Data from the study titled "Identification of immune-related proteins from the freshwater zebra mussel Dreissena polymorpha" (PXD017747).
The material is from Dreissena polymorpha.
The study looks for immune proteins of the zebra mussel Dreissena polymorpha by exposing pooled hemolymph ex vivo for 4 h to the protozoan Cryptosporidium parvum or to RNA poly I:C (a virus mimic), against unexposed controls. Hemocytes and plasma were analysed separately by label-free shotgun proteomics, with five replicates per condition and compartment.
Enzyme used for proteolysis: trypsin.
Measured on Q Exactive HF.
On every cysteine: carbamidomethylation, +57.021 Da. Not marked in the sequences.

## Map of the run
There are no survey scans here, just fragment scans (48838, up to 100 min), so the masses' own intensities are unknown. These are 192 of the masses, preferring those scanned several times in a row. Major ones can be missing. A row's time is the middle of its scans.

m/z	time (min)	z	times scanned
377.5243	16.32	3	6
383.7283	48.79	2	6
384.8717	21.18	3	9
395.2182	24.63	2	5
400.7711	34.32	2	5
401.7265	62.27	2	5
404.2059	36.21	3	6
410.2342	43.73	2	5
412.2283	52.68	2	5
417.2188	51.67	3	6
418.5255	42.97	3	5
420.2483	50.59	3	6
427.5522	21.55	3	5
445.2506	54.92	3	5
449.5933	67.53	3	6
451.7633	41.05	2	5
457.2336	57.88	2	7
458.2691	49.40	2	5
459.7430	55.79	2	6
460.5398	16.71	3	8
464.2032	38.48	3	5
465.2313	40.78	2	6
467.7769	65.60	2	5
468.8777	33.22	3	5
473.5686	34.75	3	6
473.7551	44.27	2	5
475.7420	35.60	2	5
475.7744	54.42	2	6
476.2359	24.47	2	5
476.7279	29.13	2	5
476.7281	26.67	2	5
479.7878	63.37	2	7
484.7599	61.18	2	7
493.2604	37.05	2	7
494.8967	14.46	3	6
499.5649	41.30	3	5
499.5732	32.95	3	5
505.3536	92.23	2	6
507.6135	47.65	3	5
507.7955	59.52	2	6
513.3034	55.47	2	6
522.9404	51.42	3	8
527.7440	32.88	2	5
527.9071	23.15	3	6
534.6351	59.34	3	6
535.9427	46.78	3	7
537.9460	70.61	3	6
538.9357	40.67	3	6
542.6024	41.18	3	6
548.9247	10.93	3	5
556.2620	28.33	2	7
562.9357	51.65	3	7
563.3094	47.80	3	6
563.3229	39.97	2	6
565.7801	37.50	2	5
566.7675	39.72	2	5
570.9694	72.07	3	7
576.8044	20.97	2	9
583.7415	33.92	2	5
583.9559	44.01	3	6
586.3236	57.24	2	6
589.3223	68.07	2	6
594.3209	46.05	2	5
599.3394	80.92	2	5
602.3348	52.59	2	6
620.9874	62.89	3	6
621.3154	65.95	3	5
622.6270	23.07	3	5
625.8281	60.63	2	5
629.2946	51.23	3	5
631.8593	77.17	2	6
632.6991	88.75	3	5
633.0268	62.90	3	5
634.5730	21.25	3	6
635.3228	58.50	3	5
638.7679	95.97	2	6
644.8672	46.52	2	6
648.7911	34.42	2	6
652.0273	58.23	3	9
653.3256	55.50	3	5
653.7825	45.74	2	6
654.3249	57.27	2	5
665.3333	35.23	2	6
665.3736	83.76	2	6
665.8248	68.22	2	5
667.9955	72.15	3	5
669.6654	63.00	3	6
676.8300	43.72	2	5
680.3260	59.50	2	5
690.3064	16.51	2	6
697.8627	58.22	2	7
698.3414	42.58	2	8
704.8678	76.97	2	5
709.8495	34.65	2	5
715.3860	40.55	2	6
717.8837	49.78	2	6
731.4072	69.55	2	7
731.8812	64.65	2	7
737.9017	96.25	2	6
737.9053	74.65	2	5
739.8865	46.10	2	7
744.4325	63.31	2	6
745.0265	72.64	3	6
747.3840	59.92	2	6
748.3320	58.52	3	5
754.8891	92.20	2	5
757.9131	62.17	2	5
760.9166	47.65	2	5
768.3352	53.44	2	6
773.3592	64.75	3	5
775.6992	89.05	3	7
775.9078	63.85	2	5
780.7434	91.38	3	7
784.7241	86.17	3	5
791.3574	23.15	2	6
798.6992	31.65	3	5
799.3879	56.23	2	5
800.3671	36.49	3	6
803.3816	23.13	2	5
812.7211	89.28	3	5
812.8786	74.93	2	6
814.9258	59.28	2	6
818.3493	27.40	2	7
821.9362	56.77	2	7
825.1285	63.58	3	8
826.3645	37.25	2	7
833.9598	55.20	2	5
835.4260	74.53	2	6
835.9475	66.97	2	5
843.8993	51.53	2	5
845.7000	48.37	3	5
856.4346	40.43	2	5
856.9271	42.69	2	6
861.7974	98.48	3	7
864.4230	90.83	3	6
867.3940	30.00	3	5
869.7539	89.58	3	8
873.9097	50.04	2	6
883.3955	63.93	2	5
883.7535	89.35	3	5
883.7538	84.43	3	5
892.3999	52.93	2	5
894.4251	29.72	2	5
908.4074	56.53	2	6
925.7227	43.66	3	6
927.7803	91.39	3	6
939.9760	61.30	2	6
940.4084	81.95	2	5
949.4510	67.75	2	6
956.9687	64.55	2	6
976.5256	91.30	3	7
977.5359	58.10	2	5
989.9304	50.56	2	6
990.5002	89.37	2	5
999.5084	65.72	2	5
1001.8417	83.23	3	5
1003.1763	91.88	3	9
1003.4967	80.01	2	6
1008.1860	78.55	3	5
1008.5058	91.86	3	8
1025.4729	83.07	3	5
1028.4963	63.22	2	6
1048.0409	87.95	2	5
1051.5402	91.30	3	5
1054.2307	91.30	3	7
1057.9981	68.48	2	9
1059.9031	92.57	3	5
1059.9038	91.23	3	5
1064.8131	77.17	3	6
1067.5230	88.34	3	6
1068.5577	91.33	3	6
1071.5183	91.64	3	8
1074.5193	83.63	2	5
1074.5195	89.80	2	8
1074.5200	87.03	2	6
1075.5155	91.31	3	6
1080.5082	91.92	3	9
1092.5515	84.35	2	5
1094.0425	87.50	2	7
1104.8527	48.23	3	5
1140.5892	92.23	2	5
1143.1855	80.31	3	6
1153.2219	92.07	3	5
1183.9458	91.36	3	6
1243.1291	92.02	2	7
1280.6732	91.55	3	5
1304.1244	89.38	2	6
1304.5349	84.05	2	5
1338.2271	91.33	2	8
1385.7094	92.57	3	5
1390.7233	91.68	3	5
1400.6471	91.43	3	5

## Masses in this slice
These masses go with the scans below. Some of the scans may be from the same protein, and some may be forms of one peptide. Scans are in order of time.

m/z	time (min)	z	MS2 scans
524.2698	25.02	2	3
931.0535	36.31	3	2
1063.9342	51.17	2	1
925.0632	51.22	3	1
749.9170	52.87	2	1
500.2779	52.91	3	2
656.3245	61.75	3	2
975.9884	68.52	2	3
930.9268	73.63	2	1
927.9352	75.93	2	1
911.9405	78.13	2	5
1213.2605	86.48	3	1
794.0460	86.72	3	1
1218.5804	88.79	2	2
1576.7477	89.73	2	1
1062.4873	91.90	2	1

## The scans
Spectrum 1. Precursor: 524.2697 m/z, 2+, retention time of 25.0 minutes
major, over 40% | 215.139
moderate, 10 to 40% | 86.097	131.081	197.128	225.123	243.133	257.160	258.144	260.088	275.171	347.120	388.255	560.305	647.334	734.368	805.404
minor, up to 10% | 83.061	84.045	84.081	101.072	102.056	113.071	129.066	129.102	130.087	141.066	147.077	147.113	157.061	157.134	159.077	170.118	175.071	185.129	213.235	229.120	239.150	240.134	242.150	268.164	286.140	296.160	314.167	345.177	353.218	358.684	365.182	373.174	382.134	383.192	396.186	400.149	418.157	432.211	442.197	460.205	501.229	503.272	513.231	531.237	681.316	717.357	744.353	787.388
ID: ELASSGDIQK 99%
From: Alpha-2-macroglobulin (DPMN_107739, A0A9D4K7I7)
Assigned peaks: immonium E-H2O (84.045) | immonium K-NH3 (84.081) | immonium L/I (86.097) | immonium Q (101.072) | a1 (102.056) | y1-H2O (129.102) | y1-NH3 (130.087) | int. AS-CO (131.081) | int. AS-H2O (141.066) | int. SS-CO (147.077) | y1 (147.113) | int. SS-H2O (157.061) | int. LA-CO (157.134) | int. AS (159.077) | int. SS (175.071) | int. LA (185.129) | a2 (215.139) | b2-H2O (225.123) | int. DI (229.120) | int. IQ (242.150) | b2 (243.133) | y2-H2O (257.160) | y2-NH3 (258.144) | int. SGD (260.088) | y2 (275.171) | int. GDI (286.140) | b3-H2O (296.160) | b3 (314.167) | int. SSGD (347.120) | y7-H2O++ (358.684) | int. SGDI (373.174) | b4-H2O (383.192) | y3 (388.255) | y5 (560.305) | y6 (647.334) | y7 (734.368) | y8-H2O (787.388) | y8 (805.404)

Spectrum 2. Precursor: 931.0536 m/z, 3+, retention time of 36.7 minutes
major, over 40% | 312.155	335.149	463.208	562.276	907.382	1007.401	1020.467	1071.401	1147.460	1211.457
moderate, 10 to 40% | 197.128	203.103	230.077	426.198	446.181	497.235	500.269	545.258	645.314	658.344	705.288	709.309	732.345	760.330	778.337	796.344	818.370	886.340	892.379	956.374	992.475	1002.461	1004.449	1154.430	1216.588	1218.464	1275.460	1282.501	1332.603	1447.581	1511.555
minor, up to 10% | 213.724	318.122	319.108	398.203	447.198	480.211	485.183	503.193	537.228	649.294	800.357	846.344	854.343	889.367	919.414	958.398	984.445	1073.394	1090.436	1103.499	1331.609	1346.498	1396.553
ID: TTCGTKEEIPVDNAGM(ox)DCSM(ox)VQCR 99%
From: Alpha-2-macroglobulin (DPMN_107739, A0A9D4K7I7)
Assigned peaks: int. PV (197.128) | b2 (203.103) | int. DN (230.077) | int. PVD (312.155) | y2-NH3 (318.122) | int. TCG (319.108) | y2 (335.149) | int. PVDN (426.198) | y3-NH3 (446.181) | int. CGTK (447.198) | y3 (463.208) | int. PVDNA (497.235) | int. KEEI (500.269) | b5-H2O (503.193) | y4 (562.276) | y5-CH4SO (645.314) | b6 (649.294) | y5 (709.309) | y6-CH4SO (732.345) | b7-H2O (760.330) | b7 (778.337) | y6 (796.344) | y15-CH4SO++ (854.343) | y15++ (886.340) | b8-H2O (889.367) | y7-CH4SO (892.379) | b8 (907.382) | y7 (956.374) | a9 (992.475) | b9-H2O (1002.461) | y17++ (1007.401) | b9 (1020.467) | y8 (1071.401) | y9-CH4SO (1154.430) | y10-CH4SO (1211.457) | b11 (1216.588) | y10 (1275.460) | y11-CH4SO (1282.501) | b12 (1331.609) | y11 (1346.498)

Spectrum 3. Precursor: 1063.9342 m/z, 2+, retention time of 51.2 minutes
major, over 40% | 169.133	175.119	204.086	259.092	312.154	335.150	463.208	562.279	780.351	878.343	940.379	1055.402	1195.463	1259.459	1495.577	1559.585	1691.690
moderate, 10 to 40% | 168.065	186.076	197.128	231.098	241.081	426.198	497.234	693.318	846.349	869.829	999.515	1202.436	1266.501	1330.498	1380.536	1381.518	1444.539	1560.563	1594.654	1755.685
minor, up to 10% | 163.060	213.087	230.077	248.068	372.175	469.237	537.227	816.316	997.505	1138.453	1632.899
Against scan 2, this peptide measures about 664.29 Da lighter. Shared peaks include scan 2's y2, y3 and y4.
ID: EEIPVDNAGM(ox)DCSMVQCR 99%
From: Alpha-2-macroglobulin (DPMN_107739, A0A9D4K7I7)
Assigned peaks: int. PV-CO (169.133) | y1 (175.119) | int. PV (197.128) | int. DN (230.077) | a2 (231.098) | b2-H2O (241.081) | int. CS (248.068) | b2 (259.092) | int. PVD (312.154) | y2 (335.150) | b3 (372.175) | int. PVDN (426.198) | y3 (463.208) | b4 (469.237) | int. PVDNA (497.234) | y4 (562.279) | y5 (693.318) | y6 (780.351) | y15-CH4SO++ (846.349) | y15-NH3++ (869.829) | y15++ (878.343) | y7 (940.379) | y8 (1055.402) | y10-CH4SO (1195.463) | y9 (1202.436) | y10 (1259.459) | y11-CH4SO (1266.501) | y11 (1330.498) | y12-CH4SO (1380.536) | y12 (1444.539) | y13-CH4SO (1495.577) | y13 (1559.585) | y15-CH4SO (1691.690) | y15 (1755.685)

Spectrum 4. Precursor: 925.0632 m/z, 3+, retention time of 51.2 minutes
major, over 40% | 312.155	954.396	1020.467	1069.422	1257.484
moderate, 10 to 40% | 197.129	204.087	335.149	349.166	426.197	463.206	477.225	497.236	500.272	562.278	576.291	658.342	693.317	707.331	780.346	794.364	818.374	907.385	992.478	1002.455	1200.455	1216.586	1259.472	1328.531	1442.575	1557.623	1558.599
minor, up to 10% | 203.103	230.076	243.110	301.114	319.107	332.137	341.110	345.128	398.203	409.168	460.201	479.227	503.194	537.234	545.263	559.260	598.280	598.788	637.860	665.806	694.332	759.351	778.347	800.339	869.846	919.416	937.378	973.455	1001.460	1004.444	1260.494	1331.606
Relative to scan 2, the neutral mass is about 17.97 Da lighter. The peaks in common include scan 2's b2, b7, b8, b9, b11 and b12. Moved by the same mass: scan 2's y10 to 1257.484, y11 to 1328.531.
ID: TTCGTKEEIPVDNAGMDCSMVQCR(me) 90%
From: Alpha-2-macroglobulin (DPMN_107739, A0A9D4K7I7)
Assigned peaks: int. PV (197.129) | b2 (203.103) | int. DN (230.076) | int. NAG (243.110) | int. DNA (301.114) | int. PVD (312.155) | int. TCG (319.107) | y2-NH3 (332.137) | b3-H2O (345.128) | y2 (349.166) | int. PVDN (426.197) | y3-NH3 (460.201) | y3 (477.225) | int. PVDNA (497.236) | int. KEEI (500.272) | b5-H2O (503.194) | b10++ (559.260) | y4 (576.291) | y5 (707.331) | b7 (778.347) | y6 (794.364) | b8 (907.385) | y7-NH3 (937.378) | y7 (954.396) | a9 (992.478) | b9-H2O (1002.455) | b9 (1020.467) | y8 (1069.422) | y9 (1200.455) | b11 (1216.586) | y10 (1257.484) | y11 (1328.531) | b12 (1331.606) | y12 (1442.575)

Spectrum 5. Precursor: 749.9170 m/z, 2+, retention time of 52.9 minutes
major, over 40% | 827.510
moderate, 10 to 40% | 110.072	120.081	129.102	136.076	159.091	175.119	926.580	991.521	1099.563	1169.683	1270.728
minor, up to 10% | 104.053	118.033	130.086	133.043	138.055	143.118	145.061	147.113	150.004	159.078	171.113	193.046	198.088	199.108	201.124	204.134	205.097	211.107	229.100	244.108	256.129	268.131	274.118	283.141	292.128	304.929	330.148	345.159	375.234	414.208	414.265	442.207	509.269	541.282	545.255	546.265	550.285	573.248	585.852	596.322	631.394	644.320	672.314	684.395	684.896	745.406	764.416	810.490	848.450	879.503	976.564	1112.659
ID: MPTGWVPVKQSLR 99%
From: Alpha-2-macroglobulin (DPMN_107739, A0A9D4K7I7)
Assigned peaks: immonium M (104.053) | int. TG (159.078) | immonium W (159.091) | int. PT-CO (171.113) | y1 (175.119) | int. PT (199.108) | int. SL (201.124) | b2 (229.100) | int. GW (244.108) | int. PTG (256.129) | b3 (330.148) | int. TGW (345.159) | y3 (375.234) | int. PTGW (442.207) | int. PTGWV (541.282) | a5 (545.255) | b5 (573.248) | y5 (631.394) | a6 (644.320) | b6 (672.314) | y12++ (684.395) | y7-NH3 (810.490) | y7 (827.510) | y8 (926.580) | y9 (1112.659) | y10 (1169.683) | y11 (1270.728)

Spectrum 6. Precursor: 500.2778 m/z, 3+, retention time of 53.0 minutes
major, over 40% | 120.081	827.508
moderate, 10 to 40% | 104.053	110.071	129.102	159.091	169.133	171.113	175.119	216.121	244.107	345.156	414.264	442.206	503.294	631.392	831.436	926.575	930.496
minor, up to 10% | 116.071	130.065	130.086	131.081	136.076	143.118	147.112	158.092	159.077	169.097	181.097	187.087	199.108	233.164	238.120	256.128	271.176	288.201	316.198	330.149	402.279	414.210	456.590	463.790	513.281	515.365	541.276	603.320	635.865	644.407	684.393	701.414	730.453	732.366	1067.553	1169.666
Same neutral mass as scan 5, at another charge and at about the same time. Shared peaks include that scan's b3, y1, y5, y7, y8, y10 and y12++.
ID: MPTGWVPVKQSLR 99%
From: Alpha-2-macroglobulin (DPMN_107739, A0A9D4K7I7)
Assigned peaks: immonium M (104.053) | int. TG-CO (131.081) | y1-NH3 (158.092) | int. TG (159.077) | immonium W (159.091) | int. PT-CO (171.113) | y1 (175.119) | int. PT-H2O (181.097) | int. PT (199.108) | int. PTG-H2O (238.120) | int. GW (244.107) | int. PTG (256.128) | y2-NH3 (271.176) | y2 (288.201) | y5++ (316.198) | b3 (330.149) | int. TGW (345.156) | y7++ (414.264) | int. PTGW (442.206) | y8++ (463.790) | y4 (503.294) | int. PTGWV (541.276) | y5 (631.392) | y11++ (635.865) | y12++ (684.393) | y6 (730.453) | y7 (827.508) | y8 (926.575) | y10 (1169.666)

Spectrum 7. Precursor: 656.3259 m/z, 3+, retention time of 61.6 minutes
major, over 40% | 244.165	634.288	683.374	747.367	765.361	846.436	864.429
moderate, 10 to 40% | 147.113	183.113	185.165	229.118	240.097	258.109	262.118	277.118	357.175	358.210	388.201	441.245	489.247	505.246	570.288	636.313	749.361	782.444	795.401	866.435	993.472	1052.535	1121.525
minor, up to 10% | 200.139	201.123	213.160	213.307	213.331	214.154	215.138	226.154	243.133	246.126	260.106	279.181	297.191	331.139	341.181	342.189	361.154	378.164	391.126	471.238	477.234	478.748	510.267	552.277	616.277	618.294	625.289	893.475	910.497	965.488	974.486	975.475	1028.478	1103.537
ID: KCVTFEVEQVIEM(ox)NPK 99%
From: Alpha-2-macroglobulin (DPMN_107739, A0A9D4K7I7)
Assigned peaks: y1 (147.113) | int. VT-H2O (183.113) | int. VI-CO (185.165) | int. VT (201.123) | int. VI (213.160) | int. IE-CO (215.138) | y2-H2O (226.154) | int. EV (229.118) | int. EQ-H2O (240.097) | int. IE (243.133) | y2 (244.165) | int. EQ (258.109) | int. CV (260.106) | int. FE (277.118) | y3-NH3 (341.181) | int. VEQ (357.175) | y3 (358.210) | int. CVT (361.154) | int. TFE (378.164) | b3 (388.201) | int. EM(ox)N (391.126) | y4-CH4SO (441.245) | b4-H2O (471.238) | int. VTFE (477.234) | y8-H2O++ (478.748) | b4 (489.247) | y4 (505.246) | y9++ (552.277) | y5-CH4SO (570.288) | y5-H2O (616.277) | y5 (634.288) | b5 (636.313) | y6-CH4SO (683.374) | y6 (747.367) | b6 (765.361) | y7-CH4SO (782.444) | y7 (846.436) | b7 (864.429) | y8-CH4SO (910.497) | y8 (974.486) | b8-H2O (975.475) | b8 (993.472) | y9 (1103.537) | b9 (1121.525)

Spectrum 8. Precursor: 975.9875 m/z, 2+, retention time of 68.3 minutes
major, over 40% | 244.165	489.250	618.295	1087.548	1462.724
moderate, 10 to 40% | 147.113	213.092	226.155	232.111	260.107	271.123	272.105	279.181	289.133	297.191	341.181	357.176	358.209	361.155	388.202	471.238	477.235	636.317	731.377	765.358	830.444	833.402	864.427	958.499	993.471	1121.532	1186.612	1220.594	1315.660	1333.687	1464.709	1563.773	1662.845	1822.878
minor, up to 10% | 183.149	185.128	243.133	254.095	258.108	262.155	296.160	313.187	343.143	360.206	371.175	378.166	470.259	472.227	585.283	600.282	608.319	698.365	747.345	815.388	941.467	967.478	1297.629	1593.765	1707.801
Compared with scan 7, this peptide measures about 16.00 Da lighter. The peaks in common include scan 7's b5, b6, b7, b8, b9, y1, y2 and y3. Shifted by that mass: scan 7's y5 to 618.295, y6 to 731.377, y7 to 830.444, y8 to 958.499, y9 to 1087.548.
ID: KCVTFEVEQVIEMNPK 99%
From: Alpha-2-macroglobulin (DPMN_107739, A0A9D4K7I7)
Assigned peaks: y1 (147.113) | y2-H2O (226.155) | int. CV-CO (232.111) | int. IE (243.133) | y2 (244.165) | int. EQ (258.108) | int. CV (260.107) | b2-H2O (271.123) | b2-NH3 (272.105) | b2 (289.133) | y3-NH3 (341.181) | int. MNP (343.143) | int. VEQ (357.176) | y3 (358.209) | a3 (360.206) | int. CVT (361.155) | b3-NH3 (371.175) | int. TFE (378.166) | b3 (388.202) | int. EQVI (470.259) | b4-H2O (471.238) | b4-NH3 (472.227) | int. VTFE (477.235) | b4 (489.250) | y5-H2O (600.282) | a5 (608.319) | y5 (618.295) | b5 (636.317) | y6 (731.377) | b6-H2O (747.345) | b6 (765.358) | y7 (830.444) | b7 (864.427) | y8-NH3 (941.467) | y8 (958.499) | prec-NH3++ (967.478) | b8 (993.471) | y9 (1087.548) | b9 (1121.532) | y10 (1186.612) | b10 (1220.594) | y11 (1315.660) | b11 (1333.687) | b12 (1462.724) | y13 (1563.773) | b13 (1593.765) | y14 (1662.845) | b14 (1707.801) | y15 (1822.878)

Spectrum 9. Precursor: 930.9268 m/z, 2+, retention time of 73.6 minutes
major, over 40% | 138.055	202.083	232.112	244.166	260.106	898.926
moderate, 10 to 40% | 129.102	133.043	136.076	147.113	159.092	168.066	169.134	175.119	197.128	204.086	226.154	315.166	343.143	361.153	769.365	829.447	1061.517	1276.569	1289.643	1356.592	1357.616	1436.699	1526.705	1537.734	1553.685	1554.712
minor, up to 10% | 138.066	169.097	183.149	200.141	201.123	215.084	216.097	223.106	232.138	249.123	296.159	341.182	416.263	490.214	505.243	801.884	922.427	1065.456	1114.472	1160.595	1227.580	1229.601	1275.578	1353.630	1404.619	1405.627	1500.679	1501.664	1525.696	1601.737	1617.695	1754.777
Compared with scan 7, this peptide measures about 106.12 Da lighter. The peaks in common include scan 7's y1, y2 and y4.
ID: CVTFEVEQVIEM(ox)NPK + a sodium ion in place of a proton (+21.982 Da) (site open) 90%
From: Alpha-2-macroglobulin (DPMN_107739, A0A9D4K7I7)
Assigned peaks: y1-H2O (129.102) | a1 (133.043) | y1 (147.113) | y2-H2O (226.154) | a2 (232.112) | y2 (244.166) | b2 (260.106) | y3-NH3 (341.182) | b3-H2O (343.143) | b3 (361.153) | b4-H2O (490.214) | y4 (505.243) | prec-CH4SO++ (898.926) | prec-NH3++ (922.427) | b9 (1114.472) | b10 (1227.580) | y11 (1353.630) | b11 (1356.592) | y12-CH4SO (1436.699) | y12 (1500.679) | b13-CH4SO (1553.685) | y13 (1601.737) | b13 (1617.695)

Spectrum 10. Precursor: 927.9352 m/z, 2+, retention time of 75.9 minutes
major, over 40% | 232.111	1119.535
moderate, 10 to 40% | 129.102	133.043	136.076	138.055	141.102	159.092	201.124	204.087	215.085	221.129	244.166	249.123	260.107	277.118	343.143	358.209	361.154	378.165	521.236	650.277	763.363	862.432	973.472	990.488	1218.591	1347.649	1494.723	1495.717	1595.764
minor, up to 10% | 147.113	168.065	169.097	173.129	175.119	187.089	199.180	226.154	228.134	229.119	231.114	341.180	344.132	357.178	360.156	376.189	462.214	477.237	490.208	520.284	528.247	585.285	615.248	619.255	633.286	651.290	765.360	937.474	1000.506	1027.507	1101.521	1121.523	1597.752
Against scan 8, the neutral mass is about 96.10 Da lighter. The peaks in common include scan 8's y1, y2 and y3.
ID: CVTFEVEQVIEM(diox)NPK 90%
From: Alpha-2-macroglobulin (DPMN_107739, A0A9D4K7I7)
Assigned peaks: y1-H2O (129.102) | a1 (133.043) | y1 (147.113) | int. VT-CO (173.129) | int. VT (201.124) | int. TF-CO (221.129) | y2-H2O (226.154) | int. QV (228.134) | int. EV (229.119) | int. TF-H2O (231.114) | a2 (232.111) | y2 (244.166) | int. TF (249.123) | b2 (260.107) | int. FE (277.118) | y3-NH3 (341.180) | b3-H2O (343.143) | int. VEQ (357.178) | y3 (358.209) | int. TFE-H2O (360.156) | b3 (361.154) | int. FEV (376.189) | int. TFE (378.165) | int. VTFE (477.237) | b4-H2O (490.208) | y4 (521.236) | b5-H2O (619.255) | y5 (650.277) | y6 (763.363) | y7 (862.432) | y8-NH3 (973.472) | y8 (990.488) | y9-H2O (1101.521) | y9 (1119.535) | y10 (1218.591) | y11 (1347.649) | y12 (1494.723) | y12 isotope (1495.717) | y13 (1595.764)

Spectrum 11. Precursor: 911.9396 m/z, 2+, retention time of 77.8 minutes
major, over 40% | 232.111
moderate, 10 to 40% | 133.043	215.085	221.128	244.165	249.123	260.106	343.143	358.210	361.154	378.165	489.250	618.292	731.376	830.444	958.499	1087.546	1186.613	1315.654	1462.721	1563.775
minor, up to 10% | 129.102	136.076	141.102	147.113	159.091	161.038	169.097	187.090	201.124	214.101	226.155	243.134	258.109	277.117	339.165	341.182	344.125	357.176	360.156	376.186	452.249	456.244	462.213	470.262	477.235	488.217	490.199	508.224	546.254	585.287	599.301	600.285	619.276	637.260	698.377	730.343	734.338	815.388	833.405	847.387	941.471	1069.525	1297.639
Relative to scan 10, the neutral mass is about 31.99 Da lighter. Shared peaks include scan 10's b2, b3, y1, y2 and y3. Moved by the same mass: scan 10's y4 to 489.250, y5 to 618.292, y6 to 731.376, y7 to 830.444, y8 to 958.499.
ID: CVTFEVEQVIEMNPK 99%
From: Alpha-2-macroglobulin (DPMN_107739, A0A9D4K7I7)
Assigned peaks: y1-H2O (129.102) | a1 (133.043) | y1 (147.113) | int. VT (201.124) | int. TF-CO (221.128) | y2-H2O (226.155) | a2 (232.111) | int. IE (243.134) | y2 (244.165) | int. TF (249.123) | int. EQ (258.109) | b2 (260.106) | int. FE (277.117) | int. VEQ-H2O (339.165) | y3-NH3 (341.182) | b3-H2O (343.143) | int. VEQ (357.176) | y3 (358.210) | int. TFE-H2O (360.156) | b3 (361.154) | int. FEV (376.186) | int. TFE (378.165) | int. VEQV (456.244) | int. EQVI (470.262) | int. VTFE (477.235) | int. IEMN (488.217) | y4 (489.250) | b4 (508.224) | y5-H2O (600.285) | y5 (618.292) | b5 (637.260) | y6 (731.376) | y7 (830.444) | y8-NH3 (941.471) | y8 (958.499) | y9-H2O (1069.525) | y9 (1087.546) | y10 (1186.613) | y11-H2O (1297.639) | y11 (1315.654) | y12 (1462.721) | y13 (1563.775)

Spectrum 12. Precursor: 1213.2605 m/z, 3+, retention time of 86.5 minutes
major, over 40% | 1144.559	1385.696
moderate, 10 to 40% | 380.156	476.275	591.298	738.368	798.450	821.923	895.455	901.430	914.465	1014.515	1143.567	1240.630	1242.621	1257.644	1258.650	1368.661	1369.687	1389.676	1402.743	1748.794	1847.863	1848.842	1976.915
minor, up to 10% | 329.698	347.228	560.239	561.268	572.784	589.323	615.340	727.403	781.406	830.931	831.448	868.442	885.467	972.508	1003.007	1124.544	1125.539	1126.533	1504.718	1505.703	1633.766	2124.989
ID: QSLRELASSGDIQKFEVDEDFVELYFDELSK with an M+1 precursor 98%
From: Alpha-2-macroglobulin (DPMN_107739, A0A9D4K7I7)
Assigned peaks: y3 (347.228) | y4 (476.275) | b11++ (572.784) | y5 (591.298) | b6 (727.403) | y6 (738.368) | b7-NH3 (781.406) | b7 (798.450) | b15-H2O++ (821.923) | b15++ (830.931) | b8-NH3 (868.442) | b8 (885.467) | b16++ (895.455) | y7 (901.430) | b9 (972.508) | y8 (1014.515) | b20++ (1124.544) | y9-H2O (1125.539) | y18++ (1126.533) | y9 (1143.567) | b11 (1144.559) | b12-NH3 (1240.630) | y10 (1242.621) | b12 (1257.644) | b12 isotope (1258.650) | b24++ (1368.661) | b13 (1385.696) | y11 (1389.676) | y12 (1504.718) | y13 (1633.766) | y14 (1748.794) | y15 (1847.863) | y16 (1976.915)

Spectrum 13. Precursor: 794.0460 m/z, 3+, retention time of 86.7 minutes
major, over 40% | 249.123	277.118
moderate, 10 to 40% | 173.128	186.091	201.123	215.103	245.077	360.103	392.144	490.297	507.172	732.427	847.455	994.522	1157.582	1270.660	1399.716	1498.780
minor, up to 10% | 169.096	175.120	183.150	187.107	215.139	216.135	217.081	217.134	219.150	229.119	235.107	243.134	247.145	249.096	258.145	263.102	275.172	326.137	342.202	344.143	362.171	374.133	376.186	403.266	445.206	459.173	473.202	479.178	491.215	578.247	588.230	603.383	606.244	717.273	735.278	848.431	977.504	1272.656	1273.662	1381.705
ID: FEVDEDFVELYFDELSKQK 99%
From: Alpha-2-macroglobulin (DPMN_107739, A0A9D4K7I7)
Assigned peaks: int. LS-CO (173.128) | int. VD-CO (187.107) | int. LS (201.123) | int. VD (215.103) | int. EL-CO (215.139) | int. SK (216.135) | int. DE-CO (217.081) | int. FV-CO (219.150) | int. EV (229.119) | int. DF-CO (235.107) | int. EL (243.134) | int. DE (245.077) | int. FV (247.145) | a2 (249.123) | y2-NH3 (258.145) | int. DF (263.102) | y2 (275.172) | b2 (277.118) | int. EVD-H2O (326.137) | int. VEL (342.202) | int. EVD (344.143) | int. DED (360.103) | int. DFV (362.171) | int. EDF-H2O (374.133) | b3 (376.186) | int. EDF (392.144) | y3 (403.266) | int. VDED (459.173) | b4-H2O (473.202) | y4 (490.297) | b4 (491.215) | int. DEDF (507.172) | y5 (603.383) | b6-H2O (717.273) | y6 (732.427) | b6 (735.278) | y7 (847.455) | y8-NH3 (977.504) | y8 (994.522) | y9 (1157.582) | y10 (1270.660) | y11-H2O (1381.705) | y11 (1399.716) | y12 (1498.780)

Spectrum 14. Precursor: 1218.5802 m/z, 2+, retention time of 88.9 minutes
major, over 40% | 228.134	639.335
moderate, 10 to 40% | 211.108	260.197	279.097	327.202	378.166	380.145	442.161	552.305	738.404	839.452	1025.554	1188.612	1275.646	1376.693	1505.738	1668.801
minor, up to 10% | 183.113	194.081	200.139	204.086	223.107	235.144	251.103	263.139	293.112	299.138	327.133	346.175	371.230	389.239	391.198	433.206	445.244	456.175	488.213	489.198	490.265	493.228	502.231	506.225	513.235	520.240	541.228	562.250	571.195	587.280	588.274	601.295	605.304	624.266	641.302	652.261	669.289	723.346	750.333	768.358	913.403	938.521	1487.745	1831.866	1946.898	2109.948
ID: VQVYDYYETSYSVTVSYEIK 99%
From: Alpha-2-macroglobulin (DPMN_107739, A0A9D4K7I7)
Assigned peaks: a2 (200.139) | b2-NH3 (211.108) | int. SY-CO (223.107) | b2 (228.134) | int. VY-CO (235.144) | int. SY (251.103) | y2 (260.197) | int. VY (263.139) | int. YD (279.097) | int. YE (293.112) | int. YY-CO (299.138) | int. YY (327.133) | b3 (327.202) | y3-H2O (371.230) | int. VYD (378.166) | int. SYE (380.145) | y3 (389.239) | int. QVY (391.198) | int. YDY (442.161) | int. YYE (456.175) | b4 (490.265) | int. SYEI (493.228) | int. QVYD (506.225) | int. VYDY (541.228) | y4 (552.305) | b5-H2O (587.280) | y5 (639.335) | y6 (738.404) | b6 (768.358) | y7 (839.452) | b7-H2O (913.403) | y8 (938.521) | y9 (1025.554) | y10 (1188.612) | y11 (1275.646) | y12 (1376.693) | y13 (1505.738) | y14 (1668.801) | y15 (1831.866) | y16 (1946.898) | y17 (2109.948)

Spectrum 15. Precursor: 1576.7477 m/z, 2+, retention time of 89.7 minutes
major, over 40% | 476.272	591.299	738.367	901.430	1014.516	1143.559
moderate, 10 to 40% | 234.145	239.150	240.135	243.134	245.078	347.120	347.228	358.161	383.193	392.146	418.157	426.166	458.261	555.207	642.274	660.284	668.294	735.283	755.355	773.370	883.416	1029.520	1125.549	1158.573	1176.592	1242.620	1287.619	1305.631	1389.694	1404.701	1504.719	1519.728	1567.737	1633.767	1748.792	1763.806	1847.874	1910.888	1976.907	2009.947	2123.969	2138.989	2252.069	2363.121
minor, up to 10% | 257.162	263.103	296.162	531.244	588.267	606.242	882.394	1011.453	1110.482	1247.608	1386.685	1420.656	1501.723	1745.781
ID: ELASSGDIQKFEVDEDFVELYFDELSK 99%
From: Alpha-2-macroglobulin (DPMN_107739, A0A9D4K7I7)
Assigned peaks: y2 (234.145) | b2 (243.134) | int. DE (245.078) | int. QK (257.162) | int. DF (263.103) | b3-H2O (296.162) | int. SSGD (347.120) | y3 (347.228) | int. DEL (358.161) | b4-H2O (383.193) | int. EDF (392.146) | int. YFD (426.166) | y4-H2O (458.261) | y4 (476.272) | int. YFDE (555.207) | y5 (591.299) | b7-H2O (642.274) | b7 (660.284) | y6 (738.367) | b8-H2O (755.355) | b8 (773.370) | b16++ (882.394) | b9-H2O (883.416) | b9 (901.430) | y8 (1014.516) | b10 (1029.520) | y9-H2O (1125.549) | y9 (1143.559) | b11-H2O (1158.573) | b11 (1176.592) | y10 (1242.620) | b12-H2O (1287.619) | b12 (1305.631) | b13-H2O (1386.685) | y11 (1389.694) | b13 (1404.701) | b14-H2O (1501.723) | y12 (1504.719) | b14 (1519.728) | prec-H2O++ (1567.737) | y13 (1633.767) | b16-H2O (1745.781) | y14 (1748.792) | b16 (1763.806) | y15 (1847.874) | b17 (1910.888) | y16 (1976.907) | b18 (2009.947) | y17 (2123.969) | b19 (2138.989) | b20 (2252.069) | y19-NH3 (2363.121)

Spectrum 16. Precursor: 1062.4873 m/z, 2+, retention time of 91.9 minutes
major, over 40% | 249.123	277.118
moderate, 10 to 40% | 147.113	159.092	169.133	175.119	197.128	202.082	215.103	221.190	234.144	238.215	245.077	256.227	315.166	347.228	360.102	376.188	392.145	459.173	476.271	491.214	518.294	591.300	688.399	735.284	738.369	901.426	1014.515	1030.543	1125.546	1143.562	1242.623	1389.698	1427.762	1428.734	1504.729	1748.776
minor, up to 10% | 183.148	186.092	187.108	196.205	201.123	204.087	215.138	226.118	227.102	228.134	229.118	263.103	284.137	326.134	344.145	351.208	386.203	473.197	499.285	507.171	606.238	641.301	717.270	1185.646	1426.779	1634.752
Relative to scan 13, the neutral mass is about 256.16 Da lighter. The peaks in common include that scan's b2, b3, b4 and b6. Shifted by that mass: that scan's y3 to 147.113 (y1 here), y4 to 234.144 (y2 here), y5 to 347.228 (y3 here), y6 to 476.271 (y4 here), y7 to 591.300 (y5 here).
ID: FEVDEDFVELYFDELSK 99%
From: Alpha-2-macroglobulin (DPMN_107739, A0A9D4K7I7)
Assigned peaks: y1 (147.113) | int. VD-CO (187.108) | int. LS (201.123) | int. VD (215.103) | int. EV (229.118) | y2 (234.144) | int. DE (245.077) | a2 (249.123) | int. DF (263.103) | b2 (277.118) | int. EVD-H2O (326.134) | int. EVD (344.145) | y3 (347.228) | int. DED (360.102) | b3 (376.188) | int. EDF (392.145) | int. VDED (459.173) | b4-H2O (473.197) | y4 (476.271) | b4 (491.214) | int. DEDF (507.171) | y5 (591.300) | b6-H2O (717.270) | b6 (735.284) | y6 (738.369) | y7 (901.426) | y8 (1014.515) | y9-H2O (1125.546) | y9 (1143.562) | y10 (1242.623) | y11 (1389.698) | y12 (1504.729) | y14 (1748.776)

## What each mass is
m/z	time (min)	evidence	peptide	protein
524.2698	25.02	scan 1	ELASSGDIQK	Alpha-2-macroglobulin (A0A9D4K7I7)
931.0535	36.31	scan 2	TTCGTKEEIPVDNAGM(ox)DCSM(ox)VQCR	Alpha-2-macroglobulin (A0A9D4K7I7)
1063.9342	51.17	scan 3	EEIPVDNAGM(ox)DCSMVQCR	Alpha-2-macroglobulin (A0A9D4K7I7)
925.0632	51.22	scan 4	TTCGTKEEIPVDNAGMDCSMVQCR(me)	Alpha-2-macroglobulin (A0A9D4K7I7)
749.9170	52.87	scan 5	MPTGWVPVKQSLR	Alpha-2-macroglobulin (A0A9D4K7I7)
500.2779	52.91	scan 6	MPTGWVPVKQSLR	Alpha-2-macroglobulin (A0A9D4K7I7)
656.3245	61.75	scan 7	KCVTFEVEQVIEM(ox)NPK	Alpha-2-macroglobulin (A0A9D4K7I7)
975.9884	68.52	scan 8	KCVTFEVEQVIEMNPK	Alpha-2-macroglobulin (A0A9D4K7I7)
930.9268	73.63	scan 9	CVTFEVEQVIEM(ox)NPK + a sodium ion in place of a proton (+21.982 Da) (site open)	Alpha-2-macroglobulin (A0A9D4K7I7)
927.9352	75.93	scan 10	CVTFEVEQVIEM(diox)NPK	Alpha-2-macroglobulin (A0A9D4K7I7)
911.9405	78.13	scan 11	CVTFEVEQVIEMNPK	Alpha-2-macroglobulin (A0A9D4K7I7)
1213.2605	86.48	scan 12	QSLRELASSGDIQKFEVDEDFVELYFDELSK with an M+1 precursor	Alpha-2-macroglobulin (A0A9D4K7I7)
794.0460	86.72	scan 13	FEVDEDFVELYFDELSKQK	Alpha-2-macroglobulin (A0A9D4K7I7)
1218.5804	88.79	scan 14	VQVYDYYETSYSVTVSYEIK	Alpha-2-macroglobulin (A0A9D4K7I7)
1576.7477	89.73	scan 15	ELASSGDIQKFEVDEDFVELYFDELSK	Alpha-2-macroglobulin (A0A9D4K7I7)
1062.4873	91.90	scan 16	FEVDEDFVELYFDELSK	Alpha-2-macroglobulin (A0A9D4K7I7)

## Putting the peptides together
- Scans 1, 2, 3, 4, 5, 6, 7, 8, 9, 10, 11, 12, 13, 14, 15 and 16: 11 peptides of Alpha-2-macroglobulin (DPMN_107739, A0A9D4K7I7). These scans cover residues 1521-1578 and 1582-1625 of its 1786 residues.